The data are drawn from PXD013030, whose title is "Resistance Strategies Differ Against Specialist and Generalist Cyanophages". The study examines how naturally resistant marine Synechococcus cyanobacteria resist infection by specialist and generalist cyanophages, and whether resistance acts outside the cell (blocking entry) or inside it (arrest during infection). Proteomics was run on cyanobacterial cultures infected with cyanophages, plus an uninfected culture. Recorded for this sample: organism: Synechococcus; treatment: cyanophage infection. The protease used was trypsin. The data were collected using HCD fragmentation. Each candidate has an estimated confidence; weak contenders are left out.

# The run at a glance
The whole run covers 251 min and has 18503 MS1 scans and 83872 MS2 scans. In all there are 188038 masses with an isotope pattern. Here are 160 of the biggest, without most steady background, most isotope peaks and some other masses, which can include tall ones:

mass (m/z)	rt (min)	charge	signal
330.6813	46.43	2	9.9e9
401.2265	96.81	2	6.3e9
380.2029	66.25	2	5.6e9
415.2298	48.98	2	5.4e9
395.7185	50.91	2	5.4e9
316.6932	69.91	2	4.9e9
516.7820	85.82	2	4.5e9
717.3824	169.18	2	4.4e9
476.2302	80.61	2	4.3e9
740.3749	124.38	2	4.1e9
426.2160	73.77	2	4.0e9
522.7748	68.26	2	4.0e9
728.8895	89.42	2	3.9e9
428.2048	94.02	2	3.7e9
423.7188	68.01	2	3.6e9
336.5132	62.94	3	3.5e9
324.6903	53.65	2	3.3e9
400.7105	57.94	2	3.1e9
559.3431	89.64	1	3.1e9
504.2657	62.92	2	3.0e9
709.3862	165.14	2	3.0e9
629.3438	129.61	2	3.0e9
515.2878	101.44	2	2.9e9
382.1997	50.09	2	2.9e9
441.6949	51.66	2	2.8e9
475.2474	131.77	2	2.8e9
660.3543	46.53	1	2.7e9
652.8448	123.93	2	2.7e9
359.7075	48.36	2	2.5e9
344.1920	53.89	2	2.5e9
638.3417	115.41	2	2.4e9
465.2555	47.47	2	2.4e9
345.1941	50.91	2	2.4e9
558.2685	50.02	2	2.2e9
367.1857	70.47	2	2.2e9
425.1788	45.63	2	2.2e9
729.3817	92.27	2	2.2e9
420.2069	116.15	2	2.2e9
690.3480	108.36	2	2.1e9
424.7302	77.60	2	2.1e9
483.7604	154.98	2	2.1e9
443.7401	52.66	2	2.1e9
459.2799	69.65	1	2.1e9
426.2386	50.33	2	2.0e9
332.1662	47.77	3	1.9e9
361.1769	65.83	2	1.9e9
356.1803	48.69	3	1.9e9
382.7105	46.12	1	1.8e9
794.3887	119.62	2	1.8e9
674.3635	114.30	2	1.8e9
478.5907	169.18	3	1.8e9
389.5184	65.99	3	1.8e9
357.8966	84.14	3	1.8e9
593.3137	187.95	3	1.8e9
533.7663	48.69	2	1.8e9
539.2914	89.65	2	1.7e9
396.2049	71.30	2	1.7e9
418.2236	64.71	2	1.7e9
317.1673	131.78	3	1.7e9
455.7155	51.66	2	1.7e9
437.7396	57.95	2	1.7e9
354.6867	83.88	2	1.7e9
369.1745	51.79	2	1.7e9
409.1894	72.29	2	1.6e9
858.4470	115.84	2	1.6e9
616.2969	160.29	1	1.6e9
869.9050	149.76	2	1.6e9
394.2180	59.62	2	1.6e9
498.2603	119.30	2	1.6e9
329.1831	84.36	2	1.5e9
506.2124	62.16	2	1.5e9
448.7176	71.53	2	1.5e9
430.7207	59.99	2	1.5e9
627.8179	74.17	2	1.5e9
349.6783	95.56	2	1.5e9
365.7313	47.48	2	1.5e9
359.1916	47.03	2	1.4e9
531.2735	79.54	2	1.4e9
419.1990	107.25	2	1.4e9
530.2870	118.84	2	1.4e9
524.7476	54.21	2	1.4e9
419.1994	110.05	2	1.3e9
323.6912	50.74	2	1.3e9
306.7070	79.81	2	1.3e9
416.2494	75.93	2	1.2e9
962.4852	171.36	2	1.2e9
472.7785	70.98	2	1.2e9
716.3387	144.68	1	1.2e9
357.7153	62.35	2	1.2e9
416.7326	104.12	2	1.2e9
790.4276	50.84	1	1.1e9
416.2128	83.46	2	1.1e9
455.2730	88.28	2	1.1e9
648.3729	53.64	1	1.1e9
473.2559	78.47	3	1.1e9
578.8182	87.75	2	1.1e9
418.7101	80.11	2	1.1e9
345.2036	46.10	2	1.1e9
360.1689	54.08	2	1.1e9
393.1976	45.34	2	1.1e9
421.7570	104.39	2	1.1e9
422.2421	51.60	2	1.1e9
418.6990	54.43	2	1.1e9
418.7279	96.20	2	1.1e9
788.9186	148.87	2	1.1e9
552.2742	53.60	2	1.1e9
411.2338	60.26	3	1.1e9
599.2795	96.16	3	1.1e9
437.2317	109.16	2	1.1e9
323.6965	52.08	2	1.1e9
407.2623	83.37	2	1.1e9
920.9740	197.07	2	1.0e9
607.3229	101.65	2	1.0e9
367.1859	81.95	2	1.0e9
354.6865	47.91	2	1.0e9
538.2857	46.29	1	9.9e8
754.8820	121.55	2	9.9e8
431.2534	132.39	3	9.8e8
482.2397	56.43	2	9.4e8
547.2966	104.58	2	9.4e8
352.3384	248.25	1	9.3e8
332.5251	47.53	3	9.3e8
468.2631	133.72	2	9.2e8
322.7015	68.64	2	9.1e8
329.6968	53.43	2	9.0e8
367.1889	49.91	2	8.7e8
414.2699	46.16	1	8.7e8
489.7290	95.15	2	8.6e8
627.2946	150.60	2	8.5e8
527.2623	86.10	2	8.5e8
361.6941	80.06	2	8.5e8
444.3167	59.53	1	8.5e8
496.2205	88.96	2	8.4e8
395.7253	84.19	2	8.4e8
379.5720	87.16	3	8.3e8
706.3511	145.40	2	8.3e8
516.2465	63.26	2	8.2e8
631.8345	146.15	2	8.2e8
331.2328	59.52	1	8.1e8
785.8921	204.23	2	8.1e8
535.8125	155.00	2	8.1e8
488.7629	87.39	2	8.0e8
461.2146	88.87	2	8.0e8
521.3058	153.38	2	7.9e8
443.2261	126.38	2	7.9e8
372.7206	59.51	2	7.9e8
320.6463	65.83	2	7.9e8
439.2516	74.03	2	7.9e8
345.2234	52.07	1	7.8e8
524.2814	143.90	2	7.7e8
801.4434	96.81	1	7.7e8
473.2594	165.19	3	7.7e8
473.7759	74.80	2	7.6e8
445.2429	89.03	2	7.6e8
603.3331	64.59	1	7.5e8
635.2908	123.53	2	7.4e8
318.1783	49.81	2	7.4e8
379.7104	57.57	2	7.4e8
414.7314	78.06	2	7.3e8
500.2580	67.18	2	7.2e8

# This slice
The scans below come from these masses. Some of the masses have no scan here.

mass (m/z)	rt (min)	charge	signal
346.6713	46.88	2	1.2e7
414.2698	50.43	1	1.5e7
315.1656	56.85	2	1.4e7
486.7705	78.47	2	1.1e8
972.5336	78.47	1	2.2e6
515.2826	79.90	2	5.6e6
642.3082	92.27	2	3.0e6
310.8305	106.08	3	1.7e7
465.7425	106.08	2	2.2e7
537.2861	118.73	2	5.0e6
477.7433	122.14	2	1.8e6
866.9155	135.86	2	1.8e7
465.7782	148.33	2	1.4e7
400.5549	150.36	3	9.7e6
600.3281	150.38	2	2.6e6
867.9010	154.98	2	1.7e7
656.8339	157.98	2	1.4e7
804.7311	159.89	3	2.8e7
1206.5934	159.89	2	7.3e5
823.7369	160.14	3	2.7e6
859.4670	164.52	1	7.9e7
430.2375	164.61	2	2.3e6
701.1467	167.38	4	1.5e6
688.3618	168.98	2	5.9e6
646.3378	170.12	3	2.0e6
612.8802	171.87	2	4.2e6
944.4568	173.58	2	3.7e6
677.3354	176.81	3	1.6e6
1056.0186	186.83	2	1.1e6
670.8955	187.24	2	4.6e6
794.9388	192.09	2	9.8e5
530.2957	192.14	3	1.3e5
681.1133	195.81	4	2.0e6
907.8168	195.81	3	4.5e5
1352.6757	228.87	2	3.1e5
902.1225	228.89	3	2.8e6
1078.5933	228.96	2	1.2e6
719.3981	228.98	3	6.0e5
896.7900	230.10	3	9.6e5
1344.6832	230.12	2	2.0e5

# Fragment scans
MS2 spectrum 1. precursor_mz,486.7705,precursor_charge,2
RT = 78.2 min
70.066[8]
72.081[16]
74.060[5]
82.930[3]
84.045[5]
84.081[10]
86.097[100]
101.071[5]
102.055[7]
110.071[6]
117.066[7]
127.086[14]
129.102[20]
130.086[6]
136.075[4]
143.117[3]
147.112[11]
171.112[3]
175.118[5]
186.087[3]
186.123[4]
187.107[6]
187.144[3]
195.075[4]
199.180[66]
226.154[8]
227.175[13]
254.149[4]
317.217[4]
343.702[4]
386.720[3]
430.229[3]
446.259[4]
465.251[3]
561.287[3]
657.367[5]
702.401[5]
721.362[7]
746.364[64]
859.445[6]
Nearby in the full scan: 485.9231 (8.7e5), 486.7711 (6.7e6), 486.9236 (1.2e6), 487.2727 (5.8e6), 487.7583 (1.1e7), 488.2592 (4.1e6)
Ion assignments: imm V (72.081), imm E-18 (84.045), imm K-17 (84.081), imm L/I (86.097), imm Q (101.071), imm E (102.055), y1-18 (129.102), y1-17 (130.086), IG-28 internal (143.117), y1 (147.112), IG internal (171.112), GQ internal (186.087), a2 (199.180), b2 (227.175), y3 (317.217), y8^2+ (430.229), y4 (446.259), y5 (561.287), y7 (746.364), y8 (859.445)
Sequence: LIGQDEAVK
Confidence: 0.99

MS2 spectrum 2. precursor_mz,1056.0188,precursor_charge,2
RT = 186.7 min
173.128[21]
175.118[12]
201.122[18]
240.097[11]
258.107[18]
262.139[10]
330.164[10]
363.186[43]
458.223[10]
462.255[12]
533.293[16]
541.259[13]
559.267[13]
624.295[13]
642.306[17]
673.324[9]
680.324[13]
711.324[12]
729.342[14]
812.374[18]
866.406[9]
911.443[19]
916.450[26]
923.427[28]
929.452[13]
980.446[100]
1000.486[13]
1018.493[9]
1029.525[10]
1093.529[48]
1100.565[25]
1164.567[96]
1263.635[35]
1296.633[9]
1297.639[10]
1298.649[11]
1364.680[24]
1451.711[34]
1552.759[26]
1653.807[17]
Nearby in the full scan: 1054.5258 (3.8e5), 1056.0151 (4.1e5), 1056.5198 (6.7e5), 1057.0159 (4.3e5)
Ion assignments: none
Sequence: not identified

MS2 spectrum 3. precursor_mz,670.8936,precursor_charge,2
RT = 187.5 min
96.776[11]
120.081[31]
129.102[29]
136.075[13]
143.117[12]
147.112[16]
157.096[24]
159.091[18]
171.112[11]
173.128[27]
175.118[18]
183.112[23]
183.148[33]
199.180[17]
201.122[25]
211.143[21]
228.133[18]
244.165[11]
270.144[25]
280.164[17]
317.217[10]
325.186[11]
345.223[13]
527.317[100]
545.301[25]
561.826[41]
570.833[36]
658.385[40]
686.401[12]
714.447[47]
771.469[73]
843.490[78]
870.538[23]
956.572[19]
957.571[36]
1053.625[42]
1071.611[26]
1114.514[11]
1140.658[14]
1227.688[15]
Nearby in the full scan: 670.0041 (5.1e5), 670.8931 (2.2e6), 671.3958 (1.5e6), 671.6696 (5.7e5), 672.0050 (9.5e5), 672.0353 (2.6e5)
Ion assignments: y1-18 (129.102), GL-28 internal (143.117), y1 (147.112), GL internal (171.112), a2 (173.128), b2-18 (183.112), PI-28 internal (183.148), b2 (201.122), PI internal (211.143), LN internal (228.133), b3-18 (270.144), y3 (317.217), y10^2+ (527.317), y11-18^2+ (561.826), y11^2+ (570.833), y7 (714.447), y8 (843.490), y9 (956.572), y10 (1053.625), y11 (1140.658), y12 (1227.688)
Sequence: ISSPIEGLNLGLK
Confidence: 0.99

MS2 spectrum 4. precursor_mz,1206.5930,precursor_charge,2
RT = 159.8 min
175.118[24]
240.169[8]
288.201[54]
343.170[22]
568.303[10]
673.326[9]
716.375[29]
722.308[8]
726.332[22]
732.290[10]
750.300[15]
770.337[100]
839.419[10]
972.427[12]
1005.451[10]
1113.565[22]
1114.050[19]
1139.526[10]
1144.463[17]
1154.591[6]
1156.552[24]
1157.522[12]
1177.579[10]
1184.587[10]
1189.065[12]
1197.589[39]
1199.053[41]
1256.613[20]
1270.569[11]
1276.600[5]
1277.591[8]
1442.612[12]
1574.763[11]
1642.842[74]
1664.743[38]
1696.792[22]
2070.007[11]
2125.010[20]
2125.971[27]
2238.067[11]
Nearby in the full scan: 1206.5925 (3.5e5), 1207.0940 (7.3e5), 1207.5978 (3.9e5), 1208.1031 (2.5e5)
Ion assignments: y1 (175.118), y2 (288.201), b3 (343.170), y5-17 (568.303), y6 (716.375), b7 (770.337), y21^2+ (1113.565), b11-17 (1139.526), b11 (1156.552), parent-18^2+ (1197.589), y12 (1256.613), y16 (1642.842), b17 (1696.792), y20 (2070.007), b21 (2125.010), b22 (2238.067)
Sequence: GERPQSDSSVIPAAATEMPAELR
Confidence: 0.90

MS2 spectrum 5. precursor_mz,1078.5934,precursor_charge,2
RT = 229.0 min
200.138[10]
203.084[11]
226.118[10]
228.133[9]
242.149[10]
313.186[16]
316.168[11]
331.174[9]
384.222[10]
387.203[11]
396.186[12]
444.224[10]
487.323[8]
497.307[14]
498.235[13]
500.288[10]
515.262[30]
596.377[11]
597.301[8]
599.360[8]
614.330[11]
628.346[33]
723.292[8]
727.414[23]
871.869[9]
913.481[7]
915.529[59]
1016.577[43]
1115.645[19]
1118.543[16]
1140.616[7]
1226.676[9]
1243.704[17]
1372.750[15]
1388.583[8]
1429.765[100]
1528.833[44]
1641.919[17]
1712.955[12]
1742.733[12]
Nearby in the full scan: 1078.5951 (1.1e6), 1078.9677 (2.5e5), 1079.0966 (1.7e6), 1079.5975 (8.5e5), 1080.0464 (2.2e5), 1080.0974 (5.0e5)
Ion assignments: QV-28 internal (200.138), b2 (203.084), QV internal (228.133), LQ internal (242.149), ALQ internal (313.186), b3 (316.168), ALQA internal (384.222), b4 (444.224), y4 (487.323), b5-17 (498.235), b5 (515.262), b6 (628.346), b7 (727.414), b9 (913.481), y8 (915.529), y9 (1016.577), y10 (1115.645), y11-17 (1226.676), y11 (1243.704), y12 (1372.750), y13 (1429.765), y14 (1528.833), y15 (1641.919), y16 (1712.955)
Sequence: MALQALVGEQVTPSMLNLLK
Confidence: 0.99

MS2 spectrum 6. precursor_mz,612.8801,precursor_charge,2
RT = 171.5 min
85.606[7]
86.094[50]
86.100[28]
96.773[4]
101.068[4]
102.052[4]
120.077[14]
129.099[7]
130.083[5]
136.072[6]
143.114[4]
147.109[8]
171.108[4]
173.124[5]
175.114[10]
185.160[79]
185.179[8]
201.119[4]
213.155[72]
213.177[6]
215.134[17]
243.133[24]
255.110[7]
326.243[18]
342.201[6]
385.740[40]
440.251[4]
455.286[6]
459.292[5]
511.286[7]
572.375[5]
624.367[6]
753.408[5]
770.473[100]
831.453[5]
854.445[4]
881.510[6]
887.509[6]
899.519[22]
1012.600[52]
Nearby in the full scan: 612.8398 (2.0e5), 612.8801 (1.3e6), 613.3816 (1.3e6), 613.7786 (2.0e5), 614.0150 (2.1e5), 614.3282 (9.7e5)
Ion assignments: imm L/I (86.094), LE internal (243.133), b3 (326.243), VLE internal (342.201), y7^2+ (385.740), PTLQ internal (440.251), b4 (455.286), y4 (459.292), PTLQA internal (511.286), y5 (572.375), PTLQAL internal (624.367), y7 (770.473), y8-18 (881.510), y8 (899.519), y9 (1012.600)
Sequence: LVLEPTLQALK
Confidence: 0.99

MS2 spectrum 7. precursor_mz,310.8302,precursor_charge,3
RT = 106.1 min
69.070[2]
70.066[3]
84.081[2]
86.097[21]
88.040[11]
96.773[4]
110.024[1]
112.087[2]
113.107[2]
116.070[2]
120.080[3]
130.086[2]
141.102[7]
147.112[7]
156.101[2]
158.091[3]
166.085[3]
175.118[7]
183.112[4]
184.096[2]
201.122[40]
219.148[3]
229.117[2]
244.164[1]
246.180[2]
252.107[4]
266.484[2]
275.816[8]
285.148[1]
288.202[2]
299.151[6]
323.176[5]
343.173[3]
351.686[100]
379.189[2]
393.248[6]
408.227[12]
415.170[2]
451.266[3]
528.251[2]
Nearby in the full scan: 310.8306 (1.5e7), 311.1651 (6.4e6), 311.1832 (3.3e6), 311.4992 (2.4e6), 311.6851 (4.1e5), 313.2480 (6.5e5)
Ion assignments: imm L/I (86.097), a1 (88.040), imm R-17 (112.087), y1-17 (158.091), y1 (175.118), a2 (201.122), b2 (229.117), GH[Carbamidomethyl] internal (252.107), y2 (288.202), y4^2+ (323.176), y5-17^2+ (343.173), y5^2+ (351.686), y6^2+ (408.227), GH[Carbamidomethyl]Y internal (415.170), y3 (451.266), LGH[Carbamidomethyl]Y internal (528.251)
Sequence: DLGH[Carbamidomethyl]YLR
Confidence: 0.90

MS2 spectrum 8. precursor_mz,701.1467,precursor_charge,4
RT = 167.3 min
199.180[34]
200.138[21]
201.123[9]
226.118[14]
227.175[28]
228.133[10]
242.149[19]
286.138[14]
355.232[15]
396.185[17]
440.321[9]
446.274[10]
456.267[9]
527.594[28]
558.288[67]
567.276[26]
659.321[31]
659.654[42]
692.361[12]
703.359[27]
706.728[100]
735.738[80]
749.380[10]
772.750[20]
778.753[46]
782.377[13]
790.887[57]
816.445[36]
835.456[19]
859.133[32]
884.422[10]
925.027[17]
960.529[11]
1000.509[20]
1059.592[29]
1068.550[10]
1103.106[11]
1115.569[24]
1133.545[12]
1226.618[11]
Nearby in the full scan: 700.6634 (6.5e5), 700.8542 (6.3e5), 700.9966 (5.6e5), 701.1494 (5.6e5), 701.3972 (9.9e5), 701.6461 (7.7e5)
Ion assignments: a2 (199.180), QV-28 internal (200.138), b2 (227.175), QV internal (228.133), LAG internal (242.149), SPT internal (286.138), b4 (355.232), y20^3+ (706.728), y21^3+ (735.738), y22^3+ (778.753), y23^3+ (816.445), y24^3+ (835.456), y25^3+ (859.133), y17^2+ (925.027), y18^2+ (960.529), y20^2+ (1059.592), y21^2+ (1103.106)
Sequence: LLAGLESPTAGEIVIGERPVSQVRPGR
Confidence: 0.90

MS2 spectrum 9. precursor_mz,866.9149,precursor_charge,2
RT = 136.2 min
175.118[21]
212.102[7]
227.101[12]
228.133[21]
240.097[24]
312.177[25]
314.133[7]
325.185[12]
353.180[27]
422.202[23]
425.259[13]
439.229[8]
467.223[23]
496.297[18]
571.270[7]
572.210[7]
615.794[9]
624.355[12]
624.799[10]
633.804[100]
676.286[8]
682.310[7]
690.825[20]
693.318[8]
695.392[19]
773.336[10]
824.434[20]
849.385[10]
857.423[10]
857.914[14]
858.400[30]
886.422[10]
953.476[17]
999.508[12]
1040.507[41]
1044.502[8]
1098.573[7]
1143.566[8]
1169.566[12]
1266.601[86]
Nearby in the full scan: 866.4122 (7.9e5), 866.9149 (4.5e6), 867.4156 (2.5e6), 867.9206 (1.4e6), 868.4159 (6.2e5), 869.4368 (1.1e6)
Ion assignments: y1 (175.118), a2 (212.102), PE internal (227.101), LN internal (228.133), b2 (240.097), y2 (312.177), PES internal (314.133), a3 (325.185), b3 (353.180), y3 (425.259), a4 (439.229), b4 (467.223), y4 (496.297), y5 (624.355), y11-18^2+ (624.799), y11^2+ (633.804), b6-17 (676.286), y12-17^2+ (682.310), y12^2+ (690.825), b6 (693.318), y6 (695.392), y7 (824.434), parent-18^2+ (857.914), parent-17^2+ (858.400), y8 (953.476), y9 (1040.507), y11 (1266.601)
Sequence: [Gln->pyro-Glu]-QQLNPESEEAQALHR
Confidence: 0.99

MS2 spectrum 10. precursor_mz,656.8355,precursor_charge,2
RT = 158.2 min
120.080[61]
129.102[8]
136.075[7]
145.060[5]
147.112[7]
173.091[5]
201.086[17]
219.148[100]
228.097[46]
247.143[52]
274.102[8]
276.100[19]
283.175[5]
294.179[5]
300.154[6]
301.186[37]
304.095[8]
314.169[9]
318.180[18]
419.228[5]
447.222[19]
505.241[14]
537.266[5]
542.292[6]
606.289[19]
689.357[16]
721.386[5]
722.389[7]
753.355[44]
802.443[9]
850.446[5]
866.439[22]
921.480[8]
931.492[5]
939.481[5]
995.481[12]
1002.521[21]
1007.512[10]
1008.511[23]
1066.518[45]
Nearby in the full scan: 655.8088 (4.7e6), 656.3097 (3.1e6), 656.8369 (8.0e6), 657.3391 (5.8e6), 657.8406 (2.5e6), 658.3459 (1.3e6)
Ion assignments: imm F (120.080), y1-18 (129.102), y1 (147.112), AE-28 internal (173.091), AE internal (201.086), a2 (219.148), b2 (247.143), y3-18 (283.175), VAE internal (300.154), y3 (301.186), AEI internal (314.169), b3 (318.180), a4 (419.228), b4 (447.222), y5 (505.241), b5-18 (542.292), y6 (606.289), b6-18 (689.357), y7 (753.355), y8-64 (802.443), y8 (866.439), y9 (995.481), y10-64 (1002.521), y10 (1066.518)
Sequence: FVAEIFTGM[Oxidation]PGK
Confidence: 0.99

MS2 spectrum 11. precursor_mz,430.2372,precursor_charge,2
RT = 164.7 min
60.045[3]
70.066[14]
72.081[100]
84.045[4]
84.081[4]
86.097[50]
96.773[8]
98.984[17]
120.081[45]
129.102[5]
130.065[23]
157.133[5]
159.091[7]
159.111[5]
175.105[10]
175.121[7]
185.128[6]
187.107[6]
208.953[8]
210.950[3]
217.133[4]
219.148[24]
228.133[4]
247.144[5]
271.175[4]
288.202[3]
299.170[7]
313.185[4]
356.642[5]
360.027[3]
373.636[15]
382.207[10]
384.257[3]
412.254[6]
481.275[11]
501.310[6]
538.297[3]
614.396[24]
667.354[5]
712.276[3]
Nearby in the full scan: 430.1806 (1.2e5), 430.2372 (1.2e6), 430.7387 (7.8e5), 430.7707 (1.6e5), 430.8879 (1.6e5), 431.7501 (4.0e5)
Ion assignments: imm S (60.045), imm V (72.081), imm L/I (86.097), a2 (157.133), imm W (159.091), SV-28 internal (159.111), y2 (175.105), b2 (185.128), SV internal (187.107), AGV internal (228.133), AAGV internal (299.170), b4 (313.185), b5 (412.254), b7-18 (667.354)
Sequence: IAAGVWSVG
Confidence: 0.99

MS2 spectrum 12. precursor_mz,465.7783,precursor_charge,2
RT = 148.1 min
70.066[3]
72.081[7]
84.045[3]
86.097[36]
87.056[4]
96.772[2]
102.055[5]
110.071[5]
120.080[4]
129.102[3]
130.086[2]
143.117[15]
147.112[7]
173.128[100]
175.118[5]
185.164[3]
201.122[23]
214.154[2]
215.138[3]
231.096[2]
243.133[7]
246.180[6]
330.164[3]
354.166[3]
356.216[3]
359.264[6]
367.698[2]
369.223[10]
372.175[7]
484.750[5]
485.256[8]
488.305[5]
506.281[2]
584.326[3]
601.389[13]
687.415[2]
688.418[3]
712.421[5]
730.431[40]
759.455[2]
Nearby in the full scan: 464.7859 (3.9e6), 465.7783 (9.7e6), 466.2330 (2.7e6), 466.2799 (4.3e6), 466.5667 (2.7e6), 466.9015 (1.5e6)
Ion assignments: imm V (72.081), imm E-18 (84.045), imm L/I (86.097), imm E (102.055), y1-18 (129.102), y1-17 (130.086), y1 (147.112), a2 (173.128), b2 (201.122), LE-28 internal (215.138), LE internal (243.133), y2 (246.180), b3 (330.164), EIE-18 internal (354.166), LEI internal (356.216), y3 (359.264), EIE internal (372.175), LEIE internal (485.256), y4 (488.305), y5 (601.389), y6-18 (712.421), y6 (730.431)
Sequence: SLEIELVK
Confidence: 0.99

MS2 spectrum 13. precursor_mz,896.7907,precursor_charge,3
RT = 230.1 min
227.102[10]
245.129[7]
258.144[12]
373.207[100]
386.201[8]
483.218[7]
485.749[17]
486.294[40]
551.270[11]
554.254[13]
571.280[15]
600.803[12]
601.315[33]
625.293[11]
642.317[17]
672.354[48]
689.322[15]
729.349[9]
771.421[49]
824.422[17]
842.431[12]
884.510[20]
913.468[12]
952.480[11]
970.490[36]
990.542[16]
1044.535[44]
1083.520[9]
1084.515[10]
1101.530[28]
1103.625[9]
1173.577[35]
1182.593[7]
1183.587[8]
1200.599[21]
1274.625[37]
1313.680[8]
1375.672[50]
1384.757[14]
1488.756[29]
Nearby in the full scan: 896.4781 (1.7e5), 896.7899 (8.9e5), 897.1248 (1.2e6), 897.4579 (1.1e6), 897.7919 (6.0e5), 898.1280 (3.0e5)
Ion assignments: PE internal (227.102), b3 (258.144), y3 (373.207), b4 (386.201), b5-17 (483.218), y4 (486.294), b6-17 (554.254), b6 (571.280), y5 (601.315), b7-17 (625.293), b7 (642.317), y6 (672.354), b8 (729.349), y7 (771.421), b9-18 (824.422), b9 (842.431), y8 (884.510), b10 (913.468), b11-18 (952.480), b11 (970.490), y9 (1044.535), b12-18 (1083.520), b12-18 isotope (1084.515), b12 (1101.530), y10 (1173.577), b13-18 (1182.593), b13-18 isotope (1183.587), b13 (1200.599), y11 (1274.625), b14 (1313.680), y12 (1375.672), y13 (1488.756)
Sequence: SGLQNAASIAGMVLTTEC[Carbamidomethyl]IVADLPEK
Confidence: 0.99

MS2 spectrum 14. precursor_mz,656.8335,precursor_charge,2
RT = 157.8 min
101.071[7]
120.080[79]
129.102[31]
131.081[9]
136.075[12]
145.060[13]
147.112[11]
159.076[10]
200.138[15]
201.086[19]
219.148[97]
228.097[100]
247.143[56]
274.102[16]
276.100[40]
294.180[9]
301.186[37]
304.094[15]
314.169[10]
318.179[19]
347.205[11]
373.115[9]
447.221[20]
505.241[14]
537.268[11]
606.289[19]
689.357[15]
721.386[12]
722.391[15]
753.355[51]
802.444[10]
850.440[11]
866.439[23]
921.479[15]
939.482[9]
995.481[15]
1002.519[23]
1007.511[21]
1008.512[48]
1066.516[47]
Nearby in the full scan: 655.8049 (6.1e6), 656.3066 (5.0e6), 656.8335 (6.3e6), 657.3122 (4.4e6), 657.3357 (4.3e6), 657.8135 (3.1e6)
The same precursor as scan 10 and at about the same time. The peaks in common include scan 10's y1, y3, y5, y6, y7, y8, y9 and y10.
Ion assignments: imm F (120.080), y1-18 (129.102), TG-28 internal (131.081), y1 (147.112), TG internal (159.076), AE internal (201.086), a2 (219.148), b2 (247.143), y3 (301.186), AEI internal (314.169), b3 (318.179), b4 (447.221), y5 (505.241), y6 (606.289), b6-18 (689.357), y7 (753.355), y8-64 (802.444), y8 (866.439), y9 (995.481), y10-64 (1002.519), y10 (1066.516)
Sequence: FVAEIFTGM[Oxidation]PGK
Confidence: 0.99

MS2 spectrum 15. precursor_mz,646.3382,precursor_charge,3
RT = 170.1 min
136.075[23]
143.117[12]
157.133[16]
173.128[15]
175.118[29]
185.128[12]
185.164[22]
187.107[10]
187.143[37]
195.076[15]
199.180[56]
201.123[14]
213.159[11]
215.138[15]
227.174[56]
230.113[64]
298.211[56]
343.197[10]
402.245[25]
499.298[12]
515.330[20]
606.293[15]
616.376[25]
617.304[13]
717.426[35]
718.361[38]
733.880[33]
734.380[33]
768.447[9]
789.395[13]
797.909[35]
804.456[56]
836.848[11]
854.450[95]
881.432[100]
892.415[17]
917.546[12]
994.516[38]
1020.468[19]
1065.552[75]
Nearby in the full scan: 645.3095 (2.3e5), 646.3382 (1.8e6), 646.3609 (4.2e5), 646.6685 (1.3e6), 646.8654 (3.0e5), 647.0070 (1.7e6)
Ion assignments: LS-28 internal (173.128), y1 (175.118), TI-28 internal (187.143), II-28 internal (199.180), LS internal (201.123), TI internal (215.138), II internal (227.174), b2 (230.113), b3 (343.197), y3 (402.245), y4 (515.330), y5 (616.376), y6 (717.426), y13^2+ (733.880), y13^2+ isotope (734.380), y14-17^2+ (789.395), y14^2+ (797.909), y7 (804.456), y15^2+ (854.450), b8 (892.415), y8 (917.546), b9 (1020.468)
Sequence: TQLQGQVDQLSTTIINR plus a sodium ion in place of a proton (+21.982 Da), site not determined
Confidence: 0.90

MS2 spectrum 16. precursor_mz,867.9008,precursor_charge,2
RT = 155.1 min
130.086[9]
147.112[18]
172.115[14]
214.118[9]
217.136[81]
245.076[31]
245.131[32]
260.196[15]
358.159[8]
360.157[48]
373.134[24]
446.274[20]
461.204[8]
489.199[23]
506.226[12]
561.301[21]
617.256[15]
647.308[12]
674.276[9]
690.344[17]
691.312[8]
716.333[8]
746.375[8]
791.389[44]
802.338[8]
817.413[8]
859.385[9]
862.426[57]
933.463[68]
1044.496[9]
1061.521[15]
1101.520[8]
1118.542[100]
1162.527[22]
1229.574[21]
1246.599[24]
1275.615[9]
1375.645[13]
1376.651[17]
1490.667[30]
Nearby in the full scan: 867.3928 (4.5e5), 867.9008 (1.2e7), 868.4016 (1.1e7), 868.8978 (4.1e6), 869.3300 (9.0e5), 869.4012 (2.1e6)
Ion assignments: y1-17 (130.086), y1 (147.112), a2 (217.136), DE internal (245.076), b2 (245.131), y2 (260.196), LDE internal (358.159), b3 (360.157), DEQ internal (373.134), y3 (446.274), a4 (461.204), b4 (489.199), y4 (561.301), b5 (617.256), b6 (674.276), y5 (690.344), y6 (791.389), b7 (802.338), parent-17^2+ (859.385), y7 (862.426), y8 (933.463), y9-17 (1044.496), y9 (1061.521), y10-17 (1101.520), y10 (1118.542), y11-17 (1229.574), y11 (1246.599), y12 (1375.645), y12 isotope (1376.651), y13 (1490.667)
Sequence: MLDEQGQAATEDWIK
Confidence: 0.99

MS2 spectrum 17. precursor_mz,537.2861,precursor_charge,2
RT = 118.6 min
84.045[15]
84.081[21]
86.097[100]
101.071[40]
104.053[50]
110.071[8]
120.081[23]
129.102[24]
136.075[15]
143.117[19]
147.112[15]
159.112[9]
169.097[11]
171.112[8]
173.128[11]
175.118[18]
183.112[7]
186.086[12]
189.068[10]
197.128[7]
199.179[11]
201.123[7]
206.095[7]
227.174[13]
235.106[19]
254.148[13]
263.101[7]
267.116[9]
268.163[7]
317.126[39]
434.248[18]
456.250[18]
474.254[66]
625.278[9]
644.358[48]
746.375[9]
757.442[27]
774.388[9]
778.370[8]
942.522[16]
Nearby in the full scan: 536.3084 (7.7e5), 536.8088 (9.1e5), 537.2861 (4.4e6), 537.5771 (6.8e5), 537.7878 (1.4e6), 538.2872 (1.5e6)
Ion assignments: imm E-18 (84.045), imm K-17 (84.081), imm L/I (86.097), imm Q (101.071), imm M (104.053), y1-18 (129.102), LG-28 internal (143.117), y1 (147.112), LG internal (171.112), GQ internal (186.086), b2 (189.068), GIP internal (268.163), b3 (317.126), y8-18^2+ (434.248), y4 (474.254), y6 (644.358), y7 (757.442), y9 (942.522)
Sequence: MGQLGIPTEK
Confidence: 0.99

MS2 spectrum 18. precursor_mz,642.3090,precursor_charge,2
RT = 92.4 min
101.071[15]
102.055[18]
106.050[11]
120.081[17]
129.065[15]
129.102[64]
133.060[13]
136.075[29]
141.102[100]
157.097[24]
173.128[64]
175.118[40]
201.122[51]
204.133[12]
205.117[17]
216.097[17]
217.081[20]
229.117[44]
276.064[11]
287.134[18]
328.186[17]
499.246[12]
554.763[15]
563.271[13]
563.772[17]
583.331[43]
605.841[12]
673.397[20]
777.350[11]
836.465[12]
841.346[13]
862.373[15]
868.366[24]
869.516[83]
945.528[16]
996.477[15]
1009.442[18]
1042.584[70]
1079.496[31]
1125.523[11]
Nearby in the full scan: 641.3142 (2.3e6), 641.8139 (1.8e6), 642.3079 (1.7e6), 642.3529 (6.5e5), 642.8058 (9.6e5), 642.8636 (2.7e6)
Ion assignments: imm E (102.055), y1 (106.050), imm Y (136.075), a2 (173.128), b2 (201.122), y2 (205.117), b10 (1079.496)
Sequence: SLSEAGNKYEVS
Confidence: 0.50

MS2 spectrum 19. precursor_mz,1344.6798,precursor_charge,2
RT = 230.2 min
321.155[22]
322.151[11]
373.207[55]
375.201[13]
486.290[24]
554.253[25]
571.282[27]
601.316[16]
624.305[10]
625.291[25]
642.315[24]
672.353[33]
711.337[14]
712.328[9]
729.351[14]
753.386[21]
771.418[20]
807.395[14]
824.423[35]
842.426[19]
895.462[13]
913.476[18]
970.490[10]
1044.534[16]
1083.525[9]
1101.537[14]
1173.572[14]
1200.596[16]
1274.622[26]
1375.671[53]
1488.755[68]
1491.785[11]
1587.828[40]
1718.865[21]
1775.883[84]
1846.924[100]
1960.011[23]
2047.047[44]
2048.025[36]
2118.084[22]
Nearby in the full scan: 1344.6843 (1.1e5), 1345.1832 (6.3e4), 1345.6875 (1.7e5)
The same neutral mass as scan 13, in a different charge state and at about the same time. Shared peaks include scan 13's y5, y6, y7, y9, y10, y11, y12 and y13.
Ion assignments: y3 (373.207), y4 (486.290), b6-17 (554.253), b6 (571.282), y5 (601.316), b7-18 (624.305), b7-17 (625.291), b7 (642.315), y6 (672.353), b8-18 (711.337), b8-17 (712.328), b8 (729.351), y7 (771.418), b9-18 (824.423), b9 (842.426), b10-18 (895.462), b10 (913.476), b11 (970.490), y9 (1044.534), b12-18 (1083.525), b12 (1101.537), y10 (1173.572), b13 (1200.596), y11 (1274.622), y12 (1375.671), y13 (1488.755), y14 (1587.828), y15 (1718.865), y16 (1775.883), y17 (1846.924), y18 (1960.011), y19 (2047.047), y20 (2118.084)
Sequence: SGLQNAASIAGMVLTTEC[Carbamidomethyl]IVADLPEK
Confidence: 0.99

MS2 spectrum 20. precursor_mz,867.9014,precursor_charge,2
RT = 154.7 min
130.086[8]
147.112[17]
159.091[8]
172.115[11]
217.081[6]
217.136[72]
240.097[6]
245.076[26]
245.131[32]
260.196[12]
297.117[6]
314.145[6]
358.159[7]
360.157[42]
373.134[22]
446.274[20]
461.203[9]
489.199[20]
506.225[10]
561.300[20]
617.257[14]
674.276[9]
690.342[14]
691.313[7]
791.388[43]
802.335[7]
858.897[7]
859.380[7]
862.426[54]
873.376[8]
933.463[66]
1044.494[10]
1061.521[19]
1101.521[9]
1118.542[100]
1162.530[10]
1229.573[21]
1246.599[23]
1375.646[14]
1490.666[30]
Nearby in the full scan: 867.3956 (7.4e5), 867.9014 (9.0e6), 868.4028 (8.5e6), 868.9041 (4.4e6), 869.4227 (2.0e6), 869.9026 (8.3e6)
Same precursor as scan 16 and at about the same time. Recurring here: that scan's y6, y7, y8, y9, y10, y11, y12 and y13.
Ion assignments: y1-17 (130.086), y1 (147.112), imm W (159.091), DE-28 internal (217.081), a2 (217.136), DE internal (245.076), b2 (245.131), y2 (260.196), QGQ internal (314.145), LDE internal (358.159), b3 (360.157), DEQ internal (373.134), y3 (446.274), a4 (461.203), b4 (489.199), y4 (561.300), b5 (617.257), b6 (674.276), y5 (690.342), y6 (791.388), b7 (802.335), parent-18^2+ (858.897), parent-17^2+ (859.380), y7 (862.426), b8 (873.376), y8 (933.463), y9-17 (1044.494), y9 (1061.521), y10-17 (1101.521), y10 (1118.542), y11-17 (1229.573), y11 (1246.599), y12 (1375.646), y13 (1490.666)
Sequence: MLDEQGQAATEDWIK
Confidence: 0.99

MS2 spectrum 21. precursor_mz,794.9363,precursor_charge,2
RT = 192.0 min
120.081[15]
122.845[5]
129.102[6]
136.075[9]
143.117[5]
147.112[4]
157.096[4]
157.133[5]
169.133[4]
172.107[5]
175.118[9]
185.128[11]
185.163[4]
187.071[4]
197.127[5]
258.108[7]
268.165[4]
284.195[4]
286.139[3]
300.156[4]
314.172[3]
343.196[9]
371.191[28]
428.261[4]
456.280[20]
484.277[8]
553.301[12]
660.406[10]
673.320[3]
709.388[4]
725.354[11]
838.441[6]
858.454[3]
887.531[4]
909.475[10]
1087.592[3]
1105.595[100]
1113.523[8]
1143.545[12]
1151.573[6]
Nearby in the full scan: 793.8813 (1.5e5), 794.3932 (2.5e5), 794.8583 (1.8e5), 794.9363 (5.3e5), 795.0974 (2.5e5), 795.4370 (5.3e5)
Ion assignments: imm F (120.081), a2 (157.133), PV-28 internal (169.133), y1 (175.118), b2 (185.128), EG internal (187.071), PV internal (197.127), AEG internal (258.108), GIP internal (268.165), VAL internal (284.195), EGI internal (300.156), b3 (314.172), a4 (343.196), b4 (371.191), a5 (456.280), b5 (484.277), y11^2+ (553.301), y7 (725.354), y8 (838.441), y9 (909.475), y11-18 (1087.592), y11 (1105.595)
Sequence: IAEGIPVALGSAFTSR
Confidence: 0.99

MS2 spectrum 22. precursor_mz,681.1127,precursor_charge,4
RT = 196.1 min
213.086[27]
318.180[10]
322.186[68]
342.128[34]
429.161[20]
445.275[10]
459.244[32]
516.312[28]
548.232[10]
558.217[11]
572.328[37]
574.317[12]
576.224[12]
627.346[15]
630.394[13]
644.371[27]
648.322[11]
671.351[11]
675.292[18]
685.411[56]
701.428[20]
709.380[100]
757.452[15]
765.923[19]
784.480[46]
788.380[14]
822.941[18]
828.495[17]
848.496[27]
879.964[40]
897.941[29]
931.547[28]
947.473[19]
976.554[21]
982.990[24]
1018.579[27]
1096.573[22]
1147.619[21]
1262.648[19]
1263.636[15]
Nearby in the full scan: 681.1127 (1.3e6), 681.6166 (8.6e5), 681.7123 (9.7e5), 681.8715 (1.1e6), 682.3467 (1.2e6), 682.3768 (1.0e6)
Ion assignments: b3 (318.180), y4 (445.275), y5 (516.312), y6-17 (627.346), y6 (644.371), y7 (757.452), y8 (828.495), b16^2+ (897.941), b17^2+ (947.473), b18^2+ (982.990)
Sequence: FGLLTPIEQHHAETYGVALQALQGK
Confidence: 0.90

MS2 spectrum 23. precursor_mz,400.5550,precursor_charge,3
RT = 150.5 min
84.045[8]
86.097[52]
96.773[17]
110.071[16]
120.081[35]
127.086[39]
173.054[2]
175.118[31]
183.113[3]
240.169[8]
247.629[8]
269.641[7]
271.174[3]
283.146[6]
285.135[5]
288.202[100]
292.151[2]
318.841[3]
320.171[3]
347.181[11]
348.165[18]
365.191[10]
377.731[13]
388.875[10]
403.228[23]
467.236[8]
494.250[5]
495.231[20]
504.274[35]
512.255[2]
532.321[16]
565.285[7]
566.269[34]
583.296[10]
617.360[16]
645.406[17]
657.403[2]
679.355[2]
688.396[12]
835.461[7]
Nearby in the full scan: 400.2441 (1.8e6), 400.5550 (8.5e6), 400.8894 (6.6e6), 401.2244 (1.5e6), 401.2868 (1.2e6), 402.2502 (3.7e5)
Ion assignments: imm Q-17 (84.045), imm L/I (86.097), imm H (110.071), imm F (120.081), y1 (175.118), b4-18^2+ (247.629), y2-17 (271.174), b5-18^2+ (283.146), HF internal (285.135), y2 (288.202), b5^2+ (292.151), b3-18 (347.181), b3-17 (348.165), b3 (365.191), y3 (403.228), b4-18 (494.250), b4-17 (495.231), y4 (504.274), b4 (512.255), b5-18 (565.285), b5-17 (566.269), b5 (583.296), y5 (617.360), b6-17 (679.355), y6 (688.396), y7 (835.461)
Sequence: QVHFALTDLR
Confidence: 0.99

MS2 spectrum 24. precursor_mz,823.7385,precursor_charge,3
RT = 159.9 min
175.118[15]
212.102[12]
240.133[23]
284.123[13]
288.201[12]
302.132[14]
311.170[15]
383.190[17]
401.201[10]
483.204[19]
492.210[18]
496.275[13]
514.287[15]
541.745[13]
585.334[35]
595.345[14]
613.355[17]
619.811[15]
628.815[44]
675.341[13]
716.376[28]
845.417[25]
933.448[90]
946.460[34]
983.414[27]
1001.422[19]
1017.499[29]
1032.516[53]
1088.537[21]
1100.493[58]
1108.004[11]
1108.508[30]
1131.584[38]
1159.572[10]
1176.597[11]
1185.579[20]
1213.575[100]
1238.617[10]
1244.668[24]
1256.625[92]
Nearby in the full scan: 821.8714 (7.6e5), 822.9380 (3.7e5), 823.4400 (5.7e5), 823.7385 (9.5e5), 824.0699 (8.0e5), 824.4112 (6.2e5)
Ion assignments: y1 (175.118), PAA internal (240.133), ATE-18 internal (284.123), y2 (288.201), ATE internal (302.132), PAAA internal (311.170), b9-18^2+ (492.210), b10-18^2+ (541.745), y5 (585.334), y12-18^2+ (619.811), y12^2+ (628.815), y6 (716.376), y7 (845.417), y8 (946.460), b9-18 (983.414), b9 (1001.422), y9 (1017.499), y10 (1088.537), b10 (1100.493), y11 (1159.572), a11 (1185.579), b11 (1213.575), y12-18 (1238.617), y12 (1256.625)
Sequence: [Carbamidomethyl]-GERPQSDSSVIPAAATEMPAELR
Confidence: 0.40
Other possibilities: GE[Carbamidomethyl]RPQSDSSVIPAAATEMPAELR (prob. 0.10); GERPQSD[Carbamidomethyl]SSVIPAAATEMPAELR (prob. 0.10)
The peaks do not settle the modification site.

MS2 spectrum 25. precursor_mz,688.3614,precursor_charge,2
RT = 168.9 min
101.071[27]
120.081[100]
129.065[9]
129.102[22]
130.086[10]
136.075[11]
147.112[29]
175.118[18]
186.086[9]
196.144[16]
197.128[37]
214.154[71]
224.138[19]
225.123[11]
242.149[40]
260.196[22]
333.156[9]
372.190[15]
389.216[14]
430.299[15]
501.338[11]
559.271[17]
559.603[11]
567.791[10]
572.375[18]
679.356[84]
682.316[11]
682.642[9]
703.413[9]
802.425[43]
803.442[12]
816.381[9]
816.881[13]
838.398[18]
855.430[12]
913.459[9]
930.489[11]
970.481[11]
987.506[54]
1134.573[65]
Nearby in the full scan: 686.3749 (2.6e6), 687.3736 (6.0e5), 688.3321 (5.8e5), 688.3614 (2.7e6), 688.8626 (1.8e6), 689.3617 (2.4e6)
Ion assignments: a1 (101.071), imm F (120.081), AG internal (129.065), y1-18 (129.102), y1-17 (130.086), y1 (147.112), GQ internal (186.086), a2 (214.154), b2-18 (224.138), b2-17 (225.123), b2 (242.149), y2 (260.196), FGQ internal (333.156), b3-17 (372.190), b3 (389.216), y4 (430.299), y5 (501.338), y11^2+ (567.791), y6 (572.375), parent-18^2+ (679.356), y8 (802.425), y9-17 (913.459), y9 (930.489), y10-17 (970.481), y10 (987.506), y11 (1134.573)
Sequence: QLFGQDDAAGLLK
Confidence: 0.99

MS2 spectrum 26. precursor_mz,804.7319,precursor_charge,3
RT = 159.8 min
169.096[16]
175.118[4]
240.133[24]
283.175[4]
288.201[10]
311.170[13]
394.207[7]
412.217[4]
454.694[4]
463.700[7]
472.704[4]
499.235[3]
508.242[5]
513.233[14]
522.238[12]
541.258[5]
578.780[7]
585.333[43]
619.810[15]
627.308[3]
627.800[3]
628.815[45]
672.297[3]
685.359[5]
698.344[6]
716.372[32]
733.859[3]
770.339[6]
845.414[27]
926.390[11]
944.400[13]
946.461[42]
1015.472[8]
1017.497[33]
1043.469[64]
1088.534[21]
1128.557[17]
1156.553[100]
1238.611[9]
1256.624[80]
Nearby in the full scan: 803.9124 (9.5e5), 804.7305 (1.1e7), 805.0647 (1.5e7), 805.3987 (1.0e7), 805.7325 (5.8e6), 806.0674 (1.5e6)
The same neutral mass as scan 4, in a different charge state and at about the same time. The peaks in common include scan 4's b7, b11, y1, y2, y6 and y12.
Ion assignments: PA internal (169.096), y1 (175.118), PAA internal (240.133), y2 (288.201), PAAA internal (311.170), PAAAT internal (412.217), b9-18^2+ (463.700), b9^2+ (472.704), b10-18^2+ (513.233), b10^2+ (522.238), PAAATE internal (541.258), b11^2+ (578.780), y5 (585.333), y12-18^2+ (619.810), b12^2+ (627.308), y12^2+ (628.815), y13^2+ (685.359), b14^2+ (698.344), y6 (716.372), b15^2+ (733.859), b7 (770.339), y7 (845.414), b9-18 (926.390), b9 (944.400), y8 (946.461), a10 (1015.472), y9 (1017.497), b10 (1043.469), y10 (1088.534), a11 (1128.557), b11 (1156.553), y12-18 (1238.611), y12 (1256.624)
Sequence: GERPQSDSSVIPAAATEMPAELR
Confidence: 0.99

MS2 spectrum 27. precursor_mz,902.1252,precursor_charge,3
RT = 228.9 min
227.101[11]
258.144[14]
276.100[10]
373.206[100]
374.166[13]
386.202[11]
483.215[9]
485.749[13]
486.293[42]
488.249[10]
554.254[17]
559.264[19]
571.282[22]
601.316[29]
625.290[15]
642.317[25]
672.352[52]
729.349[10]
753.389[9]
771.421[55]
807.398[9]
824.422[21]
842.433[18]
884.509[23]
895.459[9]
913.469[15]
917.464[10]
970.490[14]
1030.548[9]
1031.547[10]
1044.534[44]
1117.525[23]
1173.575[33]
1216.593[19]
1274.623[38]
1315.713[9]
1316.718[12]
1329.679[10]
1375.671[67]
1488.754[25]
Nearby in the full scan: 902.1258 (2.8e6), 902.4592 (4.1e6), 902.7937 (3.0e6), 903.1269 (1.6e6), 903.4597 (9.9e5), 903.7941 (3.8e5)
Relative to scan 13, the neutral mass is about 16.00 Da heavier. Shared peaks include that scan's y6, y7, y8, y9, y10, y11, y12 and y13. Shifted by that mass: that scan's b12 to 1117.525, b13 to 1216.593, b14 to 1329.679.
Ion assignments: PE internal (227.101), b3 (258.144), AGM[Oxidation] internal (276.100), y3 (373.206), b4 (386.202), b5-17 (483.215), y4 (486.293), b6-17 (554.254), b6 (571.282), y5 (601.316), b7-17 (625.290), b7 (642.317), y6 (672.352), b8 (729.349), y7 (771.421), b9-18 (824.422), b9 (842.433), y8 (884.509), b10-18 (895.459), b10 (913.469), b11 (970.490), y9 (1044.534), b12 (1117.525), y10 (1173.575), b13 (1216.593), y11 (1274.623), b14 (1329.679), y12 (1375.671), y13 (1488.754)
Sequence: SGLQNAASIAGM[Oxidation]VLTTEC[Carbamidomethyl]IVADLPEK
Confidence: 0.99

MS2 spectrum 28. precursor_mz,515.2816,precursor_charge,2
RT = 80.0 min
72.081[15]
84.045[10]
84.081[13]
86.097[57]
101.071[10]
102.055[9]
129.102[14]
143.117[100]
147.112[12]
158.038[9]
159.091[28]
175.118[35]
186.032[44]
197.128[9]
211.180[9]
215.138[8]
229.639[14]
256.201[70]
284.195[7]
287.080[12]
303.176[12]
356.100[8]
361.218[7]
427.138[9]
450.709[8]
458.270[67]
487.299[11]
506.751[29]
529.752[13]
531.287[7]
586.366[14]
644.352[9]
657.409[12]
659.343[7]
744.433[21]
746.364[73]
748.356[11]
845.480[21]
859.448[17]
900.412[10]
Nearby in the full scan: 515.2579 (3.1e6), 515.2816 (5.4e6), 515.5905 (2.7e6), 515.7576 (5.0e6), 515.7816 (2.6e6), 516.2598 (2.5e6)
Ion assignments: imm V (72.081), imm E-18 (84.045), imm K-17 (84.081), imm L/I (86.097), imm Q (101.071), imm E (102.055), y1-18 (129.102), a1 (143.117), y1 (147.112), a2 (256.201), b2 (284.195), y7 (746.364), y8 (859.448)
Sequence: [Carbamidomethyl]-LIGQDEAVK
Confidence: 0.30

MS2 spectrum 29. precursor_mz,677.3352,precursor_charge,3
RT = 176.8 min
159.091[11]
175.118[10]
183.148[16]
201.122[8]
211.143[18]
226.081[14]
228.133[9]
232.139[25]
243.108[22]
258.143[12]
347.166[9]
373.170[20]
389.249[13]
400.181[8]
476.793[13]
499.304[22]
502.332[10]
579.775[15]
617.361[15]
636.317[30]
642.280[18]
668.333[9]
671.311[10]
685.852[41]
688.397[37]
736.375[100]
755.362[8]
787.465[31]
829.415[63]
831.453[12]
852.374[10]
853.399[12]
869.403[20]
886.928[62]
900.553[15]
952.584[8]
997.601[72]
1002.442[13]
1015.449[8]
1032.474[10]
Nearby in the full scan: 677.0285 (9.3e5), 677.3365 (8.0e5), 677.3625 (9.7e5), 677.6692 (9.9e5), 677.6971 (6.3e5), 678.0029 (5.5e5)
Ion assignments: imm W (159.091), y1 (175.118), TV internal (201.122), GGL internal (228.133), y2 (232.139), b3 (258.143), y3 (347.166), b4 (373.170), y11^2+ (579.775), y12^2+ (636.317), b6-18 (642.280), y13^2+ (685.852), y14^2+ (736.375), y15^2+ (829.415), y16^2+ (886.928), y10 (1002.442)
Sequence: SGLDWTVIRPGGLSEDDGR
Confidence: 0.99

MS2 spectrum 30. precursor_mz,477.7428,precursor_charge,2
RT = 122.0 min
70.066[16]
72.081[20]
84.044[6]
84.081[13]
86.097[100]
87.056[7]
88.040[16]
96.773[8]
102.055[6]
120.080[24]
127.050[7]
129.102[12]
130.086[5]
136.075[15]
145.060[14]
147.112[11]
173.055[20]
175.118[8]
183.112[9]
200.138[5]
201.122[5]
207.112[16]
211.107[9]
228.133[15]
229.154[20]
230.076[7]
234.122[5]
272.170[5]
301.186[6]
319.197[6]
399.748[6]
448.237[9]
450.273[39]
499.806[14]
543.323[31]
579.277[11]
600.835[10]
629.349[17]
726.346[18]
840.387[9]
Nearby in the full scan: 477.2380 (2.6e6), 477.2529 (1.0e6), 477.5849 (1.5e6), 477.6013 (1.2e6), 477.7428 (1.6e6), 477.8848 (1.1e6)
Ion assignments: imm E-18 (84.044), imm K-17 (84.081), imm L/I (86.097), imm N (87.056), imm E (102.055), imm F (120.080), y1-18 (129.102), y1-17 (130.086), y1 (147.112), a2 (200.138), y2-17 (201.122), b2-17 (211.107), b2 (228.133), y3-18 (301.186), y3 (319.197), y4 (448.237), y5 (579.277), y6 (726.346), y7 (840.387)
Sequence: LNFMETAK with an M+1 precursor
Confidence: 0.99

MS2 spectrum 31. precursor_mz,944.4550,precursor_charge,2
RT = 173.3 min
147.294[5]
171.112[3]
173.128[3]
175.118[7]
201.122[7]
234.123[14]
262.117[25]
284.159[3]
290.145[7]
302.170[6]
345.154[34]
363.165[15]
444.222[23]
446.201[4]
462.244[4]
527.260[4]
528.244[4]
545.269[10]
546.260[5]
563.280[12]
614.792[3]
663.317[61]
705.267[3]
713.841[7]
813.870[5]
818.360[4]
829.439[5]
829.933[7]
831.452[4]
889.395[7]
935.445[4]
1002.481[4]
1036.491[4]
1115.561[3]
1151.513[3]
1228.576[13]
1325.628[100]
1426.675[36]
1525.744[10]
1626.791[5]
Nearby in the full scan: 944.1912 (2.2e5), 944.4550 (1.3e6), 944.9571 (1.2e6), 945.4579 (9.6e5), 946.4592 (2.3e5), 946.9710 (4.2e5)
Ion assignments: none
Sequence: none found

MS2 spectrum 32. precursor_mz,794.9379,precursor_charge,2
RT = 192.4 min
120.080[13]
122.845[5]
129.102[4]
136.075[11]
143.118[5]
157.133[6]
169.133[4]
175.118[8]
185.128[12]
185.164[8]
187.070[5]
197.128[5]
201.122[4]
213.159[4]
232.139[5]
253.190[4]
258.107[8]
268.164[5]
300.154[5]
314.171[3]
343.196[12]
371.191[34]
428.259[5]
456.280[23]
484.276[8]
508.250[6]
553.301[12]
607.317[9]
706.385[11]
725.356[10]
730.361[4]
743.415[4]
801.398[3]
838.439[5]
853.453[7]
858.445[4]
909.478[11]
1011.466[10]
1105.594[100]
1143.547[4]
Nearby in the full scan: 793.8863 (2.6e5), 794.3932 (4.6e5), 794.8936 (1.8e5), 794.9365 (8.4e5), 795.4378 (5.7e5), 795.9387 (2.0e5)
Same precursor as scan 21 and at about the same time. Shared peaks include scan 21's b4, b5, y1, y7, y8, y9, y11 and y11^2+.
Ion assignments: imm F (120.080), a2 (157.133), PV-28 internal (169.133), y1 (175.118), b2 (185.128), EG internal (187.070), PV internal (197.128), AEG internal (258.107), GIP internal (268.164), EGI internal (300.154), b3 (314.171), a4 (343.196), b4 (371.191), a5 (456.280), b5 (484.276), y11^2+ (553.301), y7 (725.356), y8 (838.439), y9 (909.478), y11 (1105.594)
Sequence: IAEGIPVALGSAFTSR
Confidence: 0.99

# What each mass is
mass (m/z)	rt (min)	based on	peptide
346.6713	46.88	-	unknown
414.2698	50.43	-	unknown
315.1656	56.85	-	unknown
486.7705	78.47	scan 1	LIGQDEAVK
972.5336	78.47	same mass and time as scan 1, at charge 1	LIGQDEAVK
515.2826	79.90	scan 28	[Carbamidomethyl]-LIGQDEAVK (only a guess)
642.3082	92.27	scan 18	SLSEAGNKYEVS (uncertain)
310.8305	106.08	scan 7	DLGH[Carbamidomethyl]YLR
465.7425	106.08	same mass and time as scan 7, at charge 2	DLGH[Carbamidomethyl]YLR
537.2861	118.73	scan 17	MGQLGIPTEK
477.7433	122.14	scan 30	LNFMETAK with an M+1 precursor
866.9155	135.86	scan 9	[Gln->pyro-Glu]-QQLNPESEEAQALHR
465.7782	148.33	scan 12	SLEIELVK
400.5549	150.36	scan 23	QVHFALTDLR
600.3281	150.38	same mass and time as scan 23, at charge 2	QVHFALTDLR
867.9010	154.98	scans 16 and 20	MLDEQGQAATEDWIK
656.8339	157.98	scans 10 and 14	FVAEIFTGM[Oxidation]PGK
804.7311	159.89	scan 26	GERPQSDSSVIPAAATEMPAELR
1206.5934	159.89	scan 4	GERPQSDSSVIPAAATEMPAELR
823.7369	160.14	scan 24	[Carbamidomethyl]-GERPQSDSSVIPAAATEMPAELR (only a guess)
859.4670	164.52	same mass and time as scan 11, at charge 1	IAAGVWSVG
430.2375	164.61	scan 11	IAAGVWSVG
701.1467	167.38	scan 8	LLAGLESPTAGEIVIGERPVSQVRPGR
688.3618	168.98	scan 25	QLFGQDDAAGLLK
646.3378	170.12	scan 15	TQLQGQVDQLSTTIINR and a sodium ion in place of a proton (+21.982 Da), position not fixed by the fragments
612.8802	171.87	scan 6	LVLEPTLQALK
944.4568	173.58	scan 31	unknown
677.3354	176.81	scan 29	SGLDWTVIRPGGLSEDDGR
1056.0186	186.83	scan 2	unknown
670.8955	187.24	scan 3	ISSPIEGLNLGLK
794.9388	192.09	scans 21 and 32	IAEGIPVALGSAFTSR
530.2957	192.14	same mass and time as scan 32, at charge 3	IAEGIPVALGSAFTSR
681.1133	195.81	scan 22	FGLLTPIEQHHAETYGVALQALQGK
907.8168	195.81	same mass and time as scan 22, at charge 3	FGLLTPIEQHHAETYGVALQALQGK
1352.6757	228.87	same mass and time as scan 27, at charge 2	SGLQNAASIAGM[Oxidation]VLTTEC[Carbamidomethyl]IVADLPEK
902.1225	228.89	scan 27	SGLQNAASIAGM[Oxidation]VLTTEC[Carbamidomethyl]IVADLPEK
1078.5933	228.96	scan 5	MALQALVGEQVTPSMLNLLK
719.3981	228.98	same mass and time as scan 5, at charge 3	MALQALVGEQVTPSMLNLLK
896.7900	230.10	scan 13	SGLQNAASIAGMVLTTEC[Carbamidomethyl]IVADLPEK
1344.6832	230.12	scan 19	SGLQNAASIAGMVLTTEC[Carbamidomethyl]IVADLPEK